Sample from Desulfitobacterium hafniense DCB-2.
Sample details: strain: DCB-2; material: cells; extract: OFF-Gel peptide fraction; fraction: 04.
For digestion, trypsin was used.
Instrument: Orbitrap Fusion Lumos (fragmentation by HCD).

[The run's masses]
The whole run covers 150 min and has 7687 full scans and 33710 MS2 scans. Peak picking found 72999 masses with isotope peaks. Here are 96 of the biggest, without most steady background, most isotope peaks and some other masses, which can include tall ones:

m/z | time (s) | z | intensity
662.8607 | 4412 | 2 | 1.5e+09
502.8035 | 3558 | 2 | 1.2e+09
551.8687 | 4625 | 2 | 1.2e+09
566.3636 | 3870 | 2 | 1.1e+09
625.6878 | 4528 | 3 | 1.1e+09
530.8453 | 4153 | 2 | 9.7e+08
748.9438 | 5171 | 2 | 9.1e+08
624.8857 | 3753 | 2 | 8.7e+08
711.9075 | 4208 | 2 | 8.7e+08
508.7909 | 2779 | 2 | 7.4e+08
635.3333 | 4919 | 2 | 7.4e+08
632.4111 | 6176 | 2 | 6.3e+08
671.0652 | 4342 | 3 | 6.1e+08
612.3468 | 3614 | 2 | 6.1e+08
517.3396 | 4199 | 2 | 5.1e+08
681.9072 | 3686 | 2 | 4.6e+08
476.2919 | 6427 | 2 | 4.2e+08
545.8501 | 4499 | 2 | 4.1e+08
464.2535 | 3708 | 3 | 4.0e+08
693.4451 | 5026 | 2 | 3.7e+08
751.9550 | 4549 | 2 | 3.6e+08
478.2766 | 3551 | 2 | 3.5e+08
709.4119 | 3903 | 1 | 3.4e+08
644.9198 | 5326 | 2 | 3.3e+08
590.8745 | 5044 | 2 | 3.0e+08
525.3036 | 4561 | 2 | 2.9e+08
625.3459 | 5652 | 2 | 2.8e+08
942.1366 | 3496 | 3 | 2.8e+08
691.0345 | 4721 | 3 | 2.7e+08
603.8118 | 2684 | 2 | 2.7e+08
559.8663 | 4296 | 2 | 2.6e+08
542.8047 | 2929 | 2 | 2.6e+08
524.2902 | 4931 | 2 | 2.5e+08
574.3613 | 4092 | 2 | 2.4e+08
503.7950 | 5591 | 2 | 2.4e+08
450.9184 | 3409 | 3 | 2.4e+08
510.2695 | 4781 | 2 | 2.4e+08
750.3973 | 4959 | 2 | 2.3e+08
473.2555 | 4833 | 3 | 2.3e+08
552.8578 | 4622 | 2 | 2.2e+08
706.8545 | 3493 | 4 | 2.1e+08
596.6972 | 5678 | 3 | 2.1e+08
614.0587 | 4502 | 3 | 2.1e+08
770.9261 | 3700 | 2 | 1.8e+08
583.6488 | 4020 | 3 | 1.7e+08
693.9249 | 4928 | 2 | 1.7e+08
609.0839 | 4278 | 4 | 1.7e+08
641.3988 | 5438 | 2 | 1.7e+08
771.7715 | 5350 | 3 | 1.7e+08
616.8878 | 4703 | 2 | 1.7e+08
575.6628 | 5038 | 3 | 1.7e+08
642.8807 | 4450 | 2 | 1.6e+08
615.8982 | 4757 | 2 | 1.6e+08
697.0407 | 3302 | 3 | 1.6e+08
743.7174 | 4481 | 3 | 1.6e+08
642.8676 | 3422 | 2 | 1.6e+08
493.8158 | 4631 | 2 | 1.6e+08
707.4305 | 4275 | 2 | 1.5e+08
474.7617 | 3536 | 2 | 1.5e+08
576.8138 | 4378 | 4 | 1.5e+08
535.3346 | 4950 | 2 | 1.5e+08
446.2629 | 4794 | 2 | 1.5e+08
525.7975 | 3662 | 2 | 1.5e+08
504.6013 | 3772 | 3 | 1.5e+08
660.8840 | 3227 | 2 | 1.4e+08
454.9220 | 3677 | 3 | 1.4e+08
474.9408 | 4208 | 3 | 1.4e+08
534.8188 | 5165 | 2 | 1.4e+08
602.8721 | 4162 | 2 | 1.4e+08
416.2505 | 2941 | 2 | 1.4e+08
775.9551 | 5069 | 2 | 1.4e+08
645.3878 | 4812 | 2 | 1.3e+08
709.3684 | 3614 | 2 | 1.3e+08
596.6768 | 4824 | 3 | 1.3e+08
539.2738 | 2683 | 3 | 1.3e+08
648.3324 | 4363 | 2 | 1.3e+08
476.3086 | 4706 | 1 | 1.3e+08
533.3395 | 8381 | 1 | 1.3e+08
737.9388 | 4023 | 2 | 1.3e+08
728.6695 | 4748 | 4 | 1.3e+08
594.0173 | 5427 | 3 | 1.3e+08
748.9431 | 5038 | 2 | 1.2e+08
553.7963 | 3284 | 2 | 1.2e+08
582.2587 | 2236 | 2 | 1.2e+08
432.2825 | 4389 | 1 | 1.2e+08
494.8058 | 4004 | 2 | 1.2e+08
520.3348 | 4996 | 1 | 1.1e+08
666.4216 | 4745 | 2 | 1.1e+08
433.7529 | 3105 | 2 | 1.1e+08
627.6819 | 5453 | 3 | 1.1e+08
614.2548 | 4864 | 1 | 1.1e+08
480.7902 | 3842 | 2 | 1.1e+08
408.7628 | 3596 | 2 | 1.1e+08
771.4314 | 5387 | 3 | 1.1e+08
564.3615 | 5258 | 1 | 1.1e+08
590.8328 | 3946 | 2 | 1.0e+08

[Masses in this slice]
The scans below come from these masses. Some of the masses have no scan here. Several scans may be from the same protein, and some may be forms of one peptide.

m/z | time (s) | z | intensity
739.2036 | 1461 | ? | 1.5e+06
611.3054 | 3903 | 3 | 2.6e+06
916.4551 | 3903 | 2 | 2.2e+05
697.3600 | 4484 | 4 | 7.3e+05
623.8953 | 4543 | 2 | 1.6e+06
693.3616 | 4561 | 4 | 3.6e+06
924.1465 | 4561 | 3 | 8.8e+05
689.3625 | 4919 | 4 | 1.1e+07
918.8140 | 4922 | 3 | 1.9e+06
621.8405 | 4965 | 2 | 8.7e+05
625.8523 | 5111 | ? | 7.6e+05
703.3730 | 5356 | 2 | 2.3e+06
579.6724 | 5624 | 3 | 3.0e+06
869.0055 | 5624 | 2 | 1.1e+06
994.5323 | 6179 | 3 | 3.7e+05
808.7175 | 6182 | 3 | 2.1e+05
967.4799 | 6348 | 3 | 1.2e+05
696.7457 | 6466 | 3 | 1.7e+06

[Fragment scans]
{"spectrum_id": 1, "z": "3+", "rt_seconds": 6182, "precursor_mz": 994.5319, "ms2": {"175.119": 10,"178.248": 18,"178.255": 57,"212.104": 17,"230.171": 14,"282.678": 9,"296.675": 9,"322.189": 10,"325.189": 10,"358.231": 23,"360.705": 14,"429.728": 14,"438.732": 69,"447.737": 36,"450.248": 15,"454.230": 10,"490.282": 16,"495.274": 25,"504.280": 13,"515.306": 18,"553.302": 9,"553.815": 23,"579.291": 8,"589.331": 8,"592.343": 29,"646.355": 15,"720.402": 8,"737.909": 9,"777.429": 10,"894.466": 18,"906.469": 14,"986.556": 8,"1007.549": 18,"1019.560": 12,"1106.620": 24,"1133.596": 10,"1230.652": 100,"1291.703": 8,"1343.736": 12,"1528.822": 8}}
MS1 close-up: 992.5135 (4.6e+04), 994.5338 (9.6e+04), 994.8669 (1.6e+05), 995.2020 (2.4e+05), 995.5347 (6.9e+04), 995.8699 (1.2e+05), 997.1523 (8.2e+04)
Assignment: (tmt)-QPHQSSIVAGGVTM(ox)LPNIEVVEQFR
Confidence: 99%
From: Hydrogen:quinone oxidoreductase (Dhaf_2742, B8FWF6)
Assignments: 175.119 y_1, 212.104 int PN, 230.171 cleaved tag, 296.675 b_3++, 322.189 y_2, 325.189 int LPN, 358.231 b_1, 360.705 b_4++, 438.732 b_6-H2O++, 447.737 b_6++, 450.248 y_3, 454.230 int PNIE, 495.274 b_7-H2O++, 504.280 b_7++, 553.302 int PNIEV, 553.815 b_8++, 579.291 y_4, 589.331 b_9++, 592.343 b_3, 646.355 b_11++, 720.402 b_4, 777.429 y_6, 894.466 b_6, 906.469 y_7, 1007.549 b_7, 1019.560 y_8, 1106.620 b_8, 1133.596 y_9, 1230.652 y_10, 1291.703 b_11, 1343.736 y_11

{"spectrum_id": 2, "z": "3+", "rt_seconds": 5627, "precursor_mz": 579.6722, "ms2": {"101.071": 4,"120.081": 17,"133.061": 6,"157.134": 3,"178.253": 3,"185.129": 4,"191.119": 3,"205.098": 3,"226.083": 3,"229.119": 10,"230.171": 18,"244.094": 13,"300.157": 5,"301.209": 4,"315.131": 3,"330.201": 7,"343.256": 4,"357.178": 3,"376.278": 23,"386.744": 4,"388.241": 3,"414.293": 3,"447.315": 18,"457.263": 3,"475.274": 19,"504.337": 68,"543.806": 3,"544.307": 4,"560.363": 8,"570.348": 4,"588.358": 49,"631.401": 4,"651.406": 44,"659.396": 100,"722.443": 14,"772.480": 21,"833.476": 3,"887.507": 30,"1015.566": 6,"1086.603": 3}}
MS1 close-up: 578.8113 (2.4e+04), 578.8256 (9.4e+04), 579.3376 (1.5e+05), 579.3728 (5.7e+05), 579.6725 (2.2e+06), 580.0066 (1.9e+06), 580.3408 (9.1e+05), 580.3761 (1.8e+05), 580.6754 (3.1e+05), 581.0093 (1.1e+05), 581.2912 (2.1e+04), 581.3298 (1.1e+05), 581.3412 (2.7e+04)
Assignment: (tmt)-ASSLALDQAFGAK(tmt)
Confidence: 99%
From: Hydrogen:quinone oxidoreductase (Dhaf_2742, B8FWF6)
Assignments: 101.071 Q immonium, 120.081 F immonium, 157.134 int LA-CO, 185.129 int LA, 205.098 int FG, 229.119 int LD, 230.171 cleaved tag, 244.094 int DQ, 300.157 int ALD, 301.209 b_1, 315.131 int DQA, 357.178 int LDQ, 376.278 y_1, 388.241 b_2, 447.315 y_2, 457.263 b_3-H2O, 475.274 b_3, 504.337 y_3, 560.363 a_4, 570.348 b_4-H2O, 588.358 b_4, 631.401 a_5, 651.406 y_4, 659.396 b_5, 722.443 y_5, 772.480 b_6, 833.476 y_6-NH3, 887.507 b_7, 1015.566 b_8, 1086.603 b_9

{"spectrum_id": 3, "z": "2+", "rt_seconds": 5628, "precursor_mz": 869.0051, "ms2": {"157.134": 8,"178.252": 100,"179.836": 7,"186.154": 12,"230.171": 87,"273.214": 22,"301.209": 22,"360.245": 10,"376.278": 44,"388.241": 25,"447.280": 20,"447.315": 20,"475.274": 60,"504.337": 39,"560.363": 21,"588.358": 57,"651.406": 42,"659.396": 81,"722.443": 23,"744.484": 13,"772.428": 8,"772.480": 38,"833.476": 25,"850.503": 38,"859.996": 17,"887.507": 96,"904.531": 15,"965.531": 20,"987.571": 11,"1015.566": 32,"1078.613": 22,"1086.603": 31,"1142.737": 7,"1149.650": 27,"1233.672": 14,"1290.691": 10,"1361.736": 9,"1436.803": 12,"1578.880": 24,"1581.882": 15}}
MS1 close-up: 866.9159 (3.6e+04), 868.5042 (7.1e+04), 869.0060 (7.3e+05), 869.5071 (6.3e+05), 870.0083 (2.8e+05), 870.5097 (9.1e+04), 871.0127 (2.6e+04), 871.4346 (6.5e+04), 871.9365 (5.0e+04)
Same neutral mass as scan 2, at another charge and at about the same time. The peaks in common include that scan's b_7, b_8, b_9, y_1, y_2, y_3, y_4 and y_5.
Assignment: (tmt)-ASSLALDQAFGAK(tmt)
Confidence: 99%
From: Hydrogen:quinone oxidoreductase (Dhaf_2742, B8FWF6)
Assignments: 230.171 cleaved tag, 273.214 a_1, 301.209 b_1, 360.245 a_2, 376.278 y_1, 388.241 b_2, 447.280 a_3, 447.315 y_2, 475.274 b_3, 504.337 y_3, 560.363 a_4, 588.358 b_4, 651.406 y_4, 659.396 b_5, 722.443 y_5, 744.484 a_6, 772.480 b_6, 833.476 y_6-NH3, 850.503 y_6, 859.996 parent-H2O++, 887.507 b_7, 965.531 y_7, 987.571 a_8, 1015.566 b_8, 1078.613 y_8, 1086.603 b_9, 1149.650 y_9, 1233.672 b_10, 1290.691 b_11, 1361.736 b_12, 1436.803 y_12

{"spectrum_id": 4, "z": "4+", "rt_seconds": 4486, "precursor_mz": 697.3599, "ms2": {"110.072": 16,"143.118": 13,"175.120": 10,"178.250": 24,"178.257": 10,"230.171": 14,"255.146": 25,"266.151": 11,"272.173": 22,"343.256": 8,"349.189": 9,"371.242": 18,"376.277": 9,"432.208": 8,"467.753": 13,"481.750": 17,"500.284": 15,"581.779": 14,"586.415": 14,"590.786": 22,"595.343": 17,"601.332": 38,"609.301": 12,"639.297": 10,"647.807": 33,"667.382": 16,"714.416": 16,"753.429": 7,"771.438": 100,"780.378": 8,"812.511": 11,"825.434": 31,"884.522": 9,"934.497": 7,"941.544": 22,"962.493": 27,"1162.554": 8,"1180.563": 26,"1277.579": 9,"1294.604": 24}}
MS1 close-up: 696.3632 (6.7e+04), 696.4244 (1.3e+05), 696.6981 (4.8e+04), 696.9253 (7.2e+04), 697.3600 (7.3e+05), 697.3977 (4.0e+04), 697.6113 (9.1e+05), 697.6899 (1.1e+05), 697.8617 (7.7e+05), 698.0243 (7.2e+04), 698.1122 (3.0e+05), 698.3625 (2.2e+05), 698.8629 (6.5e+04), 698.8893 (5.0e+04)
Assignment: (tmt)-IHDTEHW(diox)NPPATGQGIGLTEVPR
Confidence: 90%
From: Hydrogen:quinone oxidoreductase (Dhaf_2742, B8FWF6)
Assignments: 110.072 H immonium, 175.120 y_1, 230.171 cleaved tag, 255.146 y_2-NH3, 266.151 int PPA, 272.173 y_2, 343.256 b_1, 371.242 y_3, 432.208 b_8+++, 481.750 b_6++, 500.284 y_4, 581.779 b_7-H2O++, 590.786 b_7++, 595.343 b_3, 601.332 y_5, 639.297 b_8-NH3++, 647.807 b_8++, 714.416 y_6, 753.429 y_7-H2O, 771.438 y_7, 780.378 b_11++, 825.434 b_5, 884.522 y_8, 934.497 a_6, 941.544 y_9, 962.493 b_6, 1162.554 b_7-H2O, 1180.563 b_7, 1277.579 b_8-NH3, 1294.604 b_8

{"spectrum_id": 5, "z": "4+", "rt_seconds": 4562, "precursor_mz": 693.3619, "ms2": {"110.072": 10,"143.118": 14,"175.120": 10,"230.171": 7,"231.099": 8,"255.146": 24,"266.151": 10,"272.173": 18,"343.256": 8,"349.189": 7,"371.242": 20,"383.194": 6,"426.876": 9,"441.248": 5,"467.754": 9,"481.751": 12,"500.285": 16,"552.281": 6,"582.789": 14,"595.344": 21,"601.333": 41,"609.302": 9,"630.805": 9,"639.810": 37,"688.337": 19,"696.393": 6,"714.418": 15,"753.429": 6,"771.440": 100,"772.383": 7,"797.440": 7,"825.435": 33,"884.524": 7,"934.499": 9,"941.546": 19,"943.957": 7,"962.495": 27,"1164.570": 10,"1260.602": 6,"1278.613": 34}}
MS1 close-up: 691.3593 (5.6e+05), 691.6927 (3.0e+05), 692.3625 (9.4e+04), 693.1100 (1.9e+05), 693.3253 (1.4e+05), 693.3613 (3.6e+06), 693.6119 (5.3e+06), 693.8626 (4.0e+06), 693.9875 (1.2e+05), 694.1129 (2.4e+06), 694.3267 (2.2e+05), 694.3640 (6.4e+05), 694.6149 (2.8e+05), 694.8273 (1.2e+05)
Relative to scan 4, this peptide measures about 15.99 Da lighter. Recurring here: scan 4's y_2, y_3, y_4, y_5, y_6, y_7, y_8 and y_9. Moved by the same mass, divided by the ion's charge: scan 4's b_7 to 1164.570, b_7++ to 582.789, b_8 to 1278.613, b_8++ to 639.810, b_8+++ to 426.876.
Assignment: (tmt)-IHDTEHW(ox)NPPATGQGIGLTEVPR
Confidence: 90%
From: Hydrogen:quinone oxidoreductase (Dhaf_2742, B8FWF6)
Assignments: 110.072 H immonium, 175.120 y_1, 230.171 cleaved tag, 231.099 int TE, 255.146 y_2-NH3, 266.151 int PPA, 272.173 y_2, 343.256 b_1, 371.242 y_3, 426.876 b_8+++, 481.751 b_6++, 500.285 y_4, 552.281 int PPATGQ, 582.789 b_7++, 595.344 b_3, 601.333 y_5, 630.805 b_8-H2O++, 639.810 b_8++, 688.337 b_9++, 696.393 b_4, 714.418 y_6, 753.429 y_7-H2O, 771.440 y_7, 772.383 b_11++, 797.440 a_5, 825.435 b_5, 884.524 y_8, 934.499 a_6, 941.546 y_9, 943.957 b_15++, 962.495 b_6, 1164.570 b_7, 1260.602 b_8-H2O, 1278.613 b_8

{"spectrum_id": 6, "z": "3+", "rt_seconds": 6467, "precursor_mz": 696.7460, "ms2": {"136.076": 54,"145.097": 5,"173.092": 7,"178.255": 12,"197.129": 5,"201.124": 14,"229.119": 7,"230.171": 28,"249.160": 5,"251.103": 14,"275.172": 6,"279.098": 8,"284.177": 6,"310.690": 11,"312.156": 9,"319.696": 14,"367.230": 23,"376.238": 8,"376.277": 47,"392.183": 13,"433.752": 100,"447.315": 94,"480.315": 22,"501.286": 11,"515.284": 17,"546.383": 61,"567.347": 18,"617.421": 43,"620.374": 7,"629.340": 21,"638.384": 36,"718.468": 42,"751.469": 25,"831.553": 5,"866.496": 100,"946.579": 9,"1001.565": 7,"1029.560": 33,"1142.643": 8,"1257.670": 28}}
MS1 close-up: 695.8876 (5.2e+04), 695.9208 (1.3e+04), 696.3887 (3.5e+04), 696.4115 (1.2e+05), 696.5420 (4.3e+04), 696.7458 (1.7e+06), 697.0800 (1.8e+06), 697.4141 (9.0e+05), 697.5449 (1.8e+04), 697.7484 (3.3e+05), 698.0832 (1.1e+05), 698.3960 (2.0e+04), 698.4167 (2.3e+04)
Assignment: (tmt)-HLSALDYLDITAVAK(tmt)
Confidence: 99%
From: Hydrogen:quinone oxidoreductase (Dhaf_2742, B8FWF6)
Assignments: 136.076 Y immonium, 145.097 int TA-CO, 173.092 int TA, 201.124 int LS, 229.119 int LD, 230.171 cleaved tag, 251.103 int DY-CO, 275.172 b_3-H2O++, 279.098 int DY, 284.177 b_3++, 310.690 b_4-H2O++, 319.696 b_4++, 367.230 b_1, 376.238 b_5++, 376.277 y_1, 392.183 int LDY, 433.752 b_6++, 447.315 y_2, 480.315 b_2, 515.284 b_7++, 546.383 y_3, 567.347 b_3, 617.421 y_4, 620.374 b_4-H2O, 629.340 b_9++, 638.384 b_4, 718.468 y_5, 751.469 b_5, 831.553 y_6, 866.496 b_6, 946.579 y_7, 1001.565 a_7, 1029.560 b_7, 1142.643 b_8, 1257.670 b_9

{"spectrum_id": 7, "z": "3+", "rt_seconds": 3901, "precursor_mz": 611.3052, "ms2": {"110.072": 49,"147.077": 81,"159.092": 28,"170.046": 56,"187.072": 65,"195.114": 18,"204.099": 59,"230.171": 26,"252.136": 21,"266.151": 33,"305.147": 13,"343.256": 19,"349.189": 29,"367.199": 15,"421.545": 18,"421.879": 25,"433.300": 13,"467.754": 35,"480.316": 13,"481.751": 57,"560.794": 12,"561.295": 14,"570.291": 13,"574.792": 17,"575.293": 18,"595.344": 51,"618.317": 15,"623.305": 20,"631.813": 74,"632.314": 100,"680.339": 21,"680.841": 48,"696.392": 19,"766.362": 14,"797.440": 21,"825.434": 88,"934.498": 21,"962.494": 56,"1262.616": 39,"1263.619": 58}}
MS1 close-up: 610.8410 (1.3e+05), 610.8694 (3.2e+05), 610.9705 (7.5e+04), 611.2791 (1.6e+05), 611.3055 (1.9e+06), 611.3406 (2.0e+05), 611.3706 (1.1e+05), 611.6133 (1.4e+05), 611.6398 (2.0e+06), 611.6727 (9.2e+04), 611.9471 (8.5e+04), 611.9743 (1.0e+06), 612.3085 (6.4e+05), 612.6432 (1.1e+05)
Against scan 5, the neutral mass is about 938.52 Da lighter. The peaks in common include that scan's b_1, b_3, b_4, b_5, b_6 and b_6++.
Assignment: (tmt)-IHDTEHWNPPATGQ
Confidence: 99%
From: Hydrogen:quinone oxidoreductase (Dhaf_2742, B8FWF6)
Assignments: 110.072 H immonium, 147.077 y_1, 159.092 W immonium, 187.072 y_2-NH3, 195.114 int PP, 204.099 y_2, 230.171 cleaved tag, 266.151 int PPA, 305.147 y_3, 343.256 b_1, 367.199 int PPAT, 480.316 b_2, 481.751 b_6++, 570.291 y_6, 574.792 b_7++, 575.293 b_7++ isotope, 595.344 b_3, 623.305 b_8-NH3++, 631.813 b_8++, 632.314 b_8++ isotope, 680.339 b_9++, 696.392 b_4, 797.440 a_5, 825.434 b_5, 934.498 a_6, 962.494 b_6, 1262.616 b_8, 1263.619 b_8 isotope

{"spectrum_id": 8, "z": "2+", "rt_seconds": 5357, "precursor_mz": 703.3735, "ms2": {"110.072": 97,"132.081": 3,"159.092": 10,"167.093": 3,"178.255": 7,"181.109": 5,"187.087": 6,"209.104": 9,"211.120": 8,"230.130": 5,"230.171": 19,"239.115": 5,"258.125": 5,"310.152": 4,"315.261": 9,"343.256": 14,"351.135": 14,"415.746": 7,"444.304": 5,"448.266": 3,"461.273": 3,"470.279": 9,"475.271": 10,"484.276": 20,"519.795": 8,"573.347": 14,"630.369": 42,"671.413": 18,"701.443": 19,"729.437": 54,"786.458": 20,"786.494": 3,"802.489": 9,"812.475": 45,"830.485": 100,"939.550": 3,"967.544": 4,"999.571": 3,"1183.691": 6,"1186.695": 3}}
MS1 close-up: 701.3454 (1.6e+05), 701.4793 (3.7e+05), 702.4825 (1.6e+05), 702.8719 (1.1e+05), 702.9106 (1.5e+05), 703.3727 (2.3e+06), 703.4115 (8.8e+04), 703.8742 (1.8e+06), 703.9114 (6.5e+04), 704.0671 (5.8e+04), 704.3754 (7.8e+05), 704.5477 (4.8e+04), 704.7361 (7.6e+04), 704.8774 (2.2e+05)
Assignment: (tmt)-ITEGVTHAWY
Confidence: 99%
From: Hydrogen:quinone oxidoreductase (Dhaf_2742, B8FWF6)
Assignments: 110.072 H immonium, 159.092 W immonium, 181.109 int HA-CO, 209.104 int HA, 211.120 int TH-CO, 230.130 int AW-CO, 230.171 cleaved tag, 239.115 int TH, 258.125 int AW, 310.152 int THA, 315.261 a_1, 343.256 b_1, 444.304 b_2, 475.271 b_7-H2O++, 484.276 b_7++, 519.795 b_8++, 573.347 b_3, 630.369 b_4, 701.443 a_5, 729.437 b_5, 802.489 a_6, 812.475 b_6-H2O, 830.485 b_6, 939.550 a_7, 967.544 b_7

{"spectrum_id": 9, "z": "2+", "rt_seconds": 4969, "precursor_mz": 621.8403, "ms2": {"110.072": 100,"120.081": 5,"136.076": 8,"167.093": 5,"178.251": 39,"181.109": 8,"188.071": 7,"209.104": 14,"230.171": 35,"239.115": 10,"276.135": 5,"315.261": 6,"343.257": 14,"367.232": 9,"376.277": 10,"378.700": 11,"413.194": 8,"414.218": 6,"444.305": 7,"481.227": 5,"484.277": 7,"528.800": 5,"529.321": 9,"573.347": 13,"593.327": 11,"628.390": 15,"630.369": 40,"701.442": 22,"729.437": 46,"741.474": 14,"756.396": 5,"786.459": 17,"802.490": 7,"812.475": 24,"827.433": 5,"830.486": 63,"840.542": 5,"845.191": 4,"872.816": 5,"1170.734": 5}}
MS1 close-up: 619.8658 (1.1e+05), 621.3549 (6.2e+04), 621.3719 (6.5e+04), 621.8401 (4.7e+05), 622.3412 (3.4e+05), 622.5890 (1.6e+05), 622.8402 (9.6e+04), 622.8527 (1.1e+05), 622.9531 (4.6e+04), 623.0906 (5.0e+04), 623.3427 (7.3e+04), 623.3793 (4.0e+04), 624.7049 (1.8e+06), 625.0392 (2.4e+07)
Compared with scan 8, the neutral mass is about 163.07 Da lighter. Shared peaks include that scan's b_1, b_2, b_3, b_4, b_5, b_6 and b_7++.
Assignment: (tmt)-ITEGVTHAW
Confidence: 99%
From: Hydrogen:quinone oxidoreductase (Dhaf_2742, B8FWF6)
Assignments: 110.072 H immonium, 181.109 int HA-CO, 209.104 int HA, 230.171 cleaved tag, 239.115 int TH, 276.135 y_2, 315.261 a_1, 343.257 b_1, 413.194 y_3, 444.305 b_2, 484.277 b_7++, 573.347 b_3, 630.369 b_4, 701.442 a_5, 729.437 b_5, 802.490 a_6, 812.475 b_6-H2O, 830.486 b_6

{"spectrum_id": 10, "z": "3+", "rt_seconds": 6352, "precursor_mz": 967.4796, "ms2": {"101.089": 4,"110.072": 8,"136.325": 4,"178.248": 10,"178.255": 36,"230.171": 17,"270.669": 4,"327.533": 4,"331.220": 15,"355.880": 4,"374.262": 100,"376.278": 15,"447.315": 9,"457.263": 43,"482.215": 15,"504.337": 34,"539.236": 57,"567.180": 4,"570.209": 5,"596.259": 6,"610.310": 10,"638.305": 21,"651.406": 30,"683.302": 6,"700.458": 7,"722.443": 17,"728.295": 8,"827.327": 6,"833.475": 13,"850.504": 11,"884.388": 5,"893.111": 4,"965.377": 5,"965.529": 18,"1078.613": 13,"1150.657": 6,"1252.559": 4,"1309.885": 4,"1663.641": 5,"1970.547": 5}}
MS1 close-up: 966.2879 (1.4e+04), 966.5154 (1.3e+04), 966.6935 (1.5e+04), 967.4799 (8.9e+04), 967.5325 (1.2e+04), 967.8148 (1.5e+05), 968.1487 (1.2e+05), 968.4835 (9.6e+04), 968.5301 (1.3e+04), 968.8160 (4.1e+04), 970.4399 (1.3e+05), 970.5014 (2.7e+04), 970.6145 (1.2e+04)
Relative to scan 3, this peptide measures about 1163.42 Da heavier. Shared peaks include that scan's y_1, y_2, y_3, y_4, y_5, y_6, y_7 and y_8.
Assignment: (tmt)-TC(triox)GVC(cam)AGSHGWASSLALDQAFGAK(tmt)
Confidence: 90%
From: Hydrogen:quinone oxidoreductase (Dhaf_2742, B8FWF6)
Assignments: 110.072 H immonium, 230.171 cleaved tag, 331.220 b_1, 376.278 y_1, 447.315 y_2, 482.215 b_2, 504.337 y_3, 539.236 b_3, 610.310 a_4, 638.305 b_4, 651.406 y_4, 722.443 y_5, 833.475 y_6-NH3, 850.504 y_6, 965.529 y_7, 1078.613 y_8

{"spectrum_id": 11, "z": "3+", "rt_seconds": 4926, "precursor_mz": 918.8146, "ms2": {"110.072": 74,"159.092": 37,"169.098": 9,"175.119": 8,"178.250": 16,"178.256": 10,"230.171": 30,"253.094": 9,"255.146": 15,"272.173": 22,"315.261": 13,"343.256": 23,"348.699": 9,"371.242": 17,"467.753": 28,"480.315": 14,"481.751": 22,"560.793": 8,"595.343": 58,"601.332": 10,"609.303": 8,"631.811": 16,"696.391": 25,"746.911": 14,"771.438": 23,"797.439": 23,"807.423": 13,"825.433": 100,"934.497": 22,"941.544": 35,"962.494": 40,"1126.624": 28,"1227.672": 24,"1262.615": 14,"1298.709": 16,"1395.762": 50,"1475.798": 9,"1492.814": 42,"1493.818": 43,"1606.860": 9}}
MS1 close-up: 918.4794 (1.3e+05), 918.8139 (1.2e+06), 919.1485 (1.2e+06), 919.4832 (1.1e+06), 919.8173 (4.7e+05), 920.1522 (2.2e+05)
Against scan 5, the neutral mass is about 16.00 Da lighter. Recurring here: that scan's b_6, b_6++, y_1, y_2, y_3, y_5, y_7 and y_9. Moved by the same mass, divided by the ion's charge: scan 5's b_8 to 1262.615, b_8++ to 631.811.
Assignment: (tmt)-IHDTEHWNPPATGQGIGLTEVPR
Confidence: 99%
From: Hydrogen:quinone oxidoreductase (Dhaf_2742, B8FWF6)
Assignments: 110.072 H immonium, 159.092 W immonium, 169.098 int PA, 175.119 y_1, 230.171 cleaved tag, 253.094 int HD, 255.146 y_2-NH3, 272.173 y_2, 315.261 a_1, 343.256 b_1, 348.699 b_4++, 371.242 y_3, 480.315 b_2, 481.751 b_6++, 595.343 b_3, 601.332 y_5, 631.811 b_8++, 696.391 b_4, 746.911 y_15++, 771.438 y_7, 797.439 a_5, 807.423 b_5-H2O, 825.433 b_5, 934.497 a_6, 941.544 y_9, 962.494 b_6, 1126.624 y_11, 1227.672 y_12, 1262.615 b_8, 1298.709 y_13, 1395.762 y_14, 1475.798 y_15-NH3, 1492.814 y_15, 1493.818 y_15 isotope, 1606.860 y_16

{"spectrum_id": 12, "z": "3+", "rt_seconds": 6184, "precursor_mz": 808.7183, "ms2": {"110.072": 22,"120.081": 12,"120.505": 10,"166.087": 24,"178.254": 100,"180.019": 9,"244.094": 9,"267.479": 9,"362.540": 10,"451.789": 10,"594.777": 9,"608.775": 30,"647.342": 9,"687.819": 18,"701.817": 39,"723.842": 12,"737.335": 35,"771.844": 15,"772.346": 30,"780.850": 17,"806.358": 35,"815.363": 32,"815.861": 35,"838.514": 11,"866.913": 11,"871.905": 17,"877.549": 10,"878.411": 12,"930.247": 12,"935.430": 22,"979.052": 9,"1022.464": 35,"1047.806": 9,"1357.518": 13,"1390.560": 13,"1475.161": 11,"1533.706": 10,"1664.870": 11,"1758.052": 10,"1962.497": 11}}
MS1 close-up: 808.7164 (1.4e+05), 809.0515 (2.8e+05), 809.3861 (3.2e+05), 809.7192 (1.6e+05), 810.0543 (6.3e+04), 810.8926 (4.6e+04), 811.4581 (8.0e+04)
Assignment: (tmt)-TC(cam)GVC(cam)AGSHGWASSLALDQAF
Confidence: 90%
From: Hydrogen:quinone oxidoreductase (Dhaf_2742, B8FWF6)
Assignments: 110.072 H immonium, 120.081 F immonium, 166.087 y_1, 244.094 int DQ, 608.775 b_10++, 647.342 b_4, 701.817 b_11++, 737.335 b_12++, 771.844 b_13-H2O++, 780.850 b_13++, 815.363 b_14-H2O++, 815.861 b_14-H2O++ isotope, 871.905 b_15-H2O++, 878.411 b_6, 935.430 b_7, 1022.464 b_8

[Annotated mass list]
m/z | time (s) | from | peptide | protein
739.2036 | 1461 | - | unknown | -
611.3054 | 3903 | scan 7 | (tmt)-IHDTEHWNPPATGQ | Hydrogen:quinone oxidoreductase (B8FWF6)
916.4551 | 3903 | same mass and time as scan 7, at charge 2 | (tmt)-IHDTEHWNPPATGQ | Hydrogen:quinone oxidoreductase (B8FWF6)
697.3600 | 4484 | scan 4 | (tmt)-IHDTEHW(diox)NPPATGQGIGLTEVPR | Hydrogen:quinone oxidoreductase (B8FWF6)
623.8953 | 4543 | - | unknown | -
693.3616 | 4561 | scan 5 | (tmt)-IHDTEHW(ox)NPPATGQGIGLTEVPR | Hydrogen:quinone oxidoreductase (B8FWF6)
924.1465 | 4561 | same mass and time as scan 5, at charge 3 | (tmt)-IHDTEHW(ox)NPPATGQGIGLTEVPR | Hydrogen:quinone oxidoreductase (B8FWF6)
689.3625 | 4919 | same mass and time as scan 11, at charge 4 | (tmt)-IHDTEHWNPPATGQGIGLTEVPR | Hydrogen:quinone oxidoreductase (B8FWF6)
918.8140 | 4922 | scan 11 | (tmt)-IHDTEHWNPPATGQGIGLTEVPR | Hydrogen:quinone oxidoreductase (B8FWF6)
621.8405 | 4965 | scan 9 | (tmt)-ITEGVTHAW | Hydrogen:quinone oxidoreductase (B8FWF6)
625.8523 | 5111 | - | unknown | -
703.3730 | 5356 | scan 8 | (tmt)-ITEGVTHAWY | Hydrogen:quinone oxidoreductase (B8FWF6)
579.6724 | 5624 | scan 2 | (tmt)-ASSLALDQAFGAK(tmt) | Hydrogen:quinone oxidoreductase (B8FWF6)
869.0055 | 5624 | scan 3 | (tmt)-ASSLALDQAFGAK(tmt) | Hydrogen:quinone oxidoreductase (B8FWF6)
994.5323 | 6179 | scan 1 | (tmt)-QPHQSSIVAGGVTM(ox)LPNIEVVEQFR | Hydrogen:quinone oxidoreductase (B8FWF6)
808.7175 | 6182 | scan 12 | (tmt)-TC(cam)GVC(cam)AGSHGWASSLALDQAF | Hydrogen:quinone oxidoreductase (B8FWF6)
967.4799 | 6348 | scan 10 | (tmt)-TC(triox)GVC(cam)AGSHGWASSLALDQAFGAK(tmt) | Hydrogen:quinone oxidoreductase (B8FWF6)
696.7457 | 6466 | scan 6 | (tmt)-HLSALDYLDITAVAK(tmt) | Hydrogen:quinone oxidoreductase (B8FWF6)

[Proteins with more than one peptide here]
- Scans 1, 2, 3, 4, 5, 6, 7, 8, 9, 10, 11 and 12: 9 peptides of Hydrogen:quinone oxidoreductase (Dhaf_2742, B8FWF6). These scans cover residues 59-82, 109-123, 195-219, 298-307 and 408-430 of its 518 residues.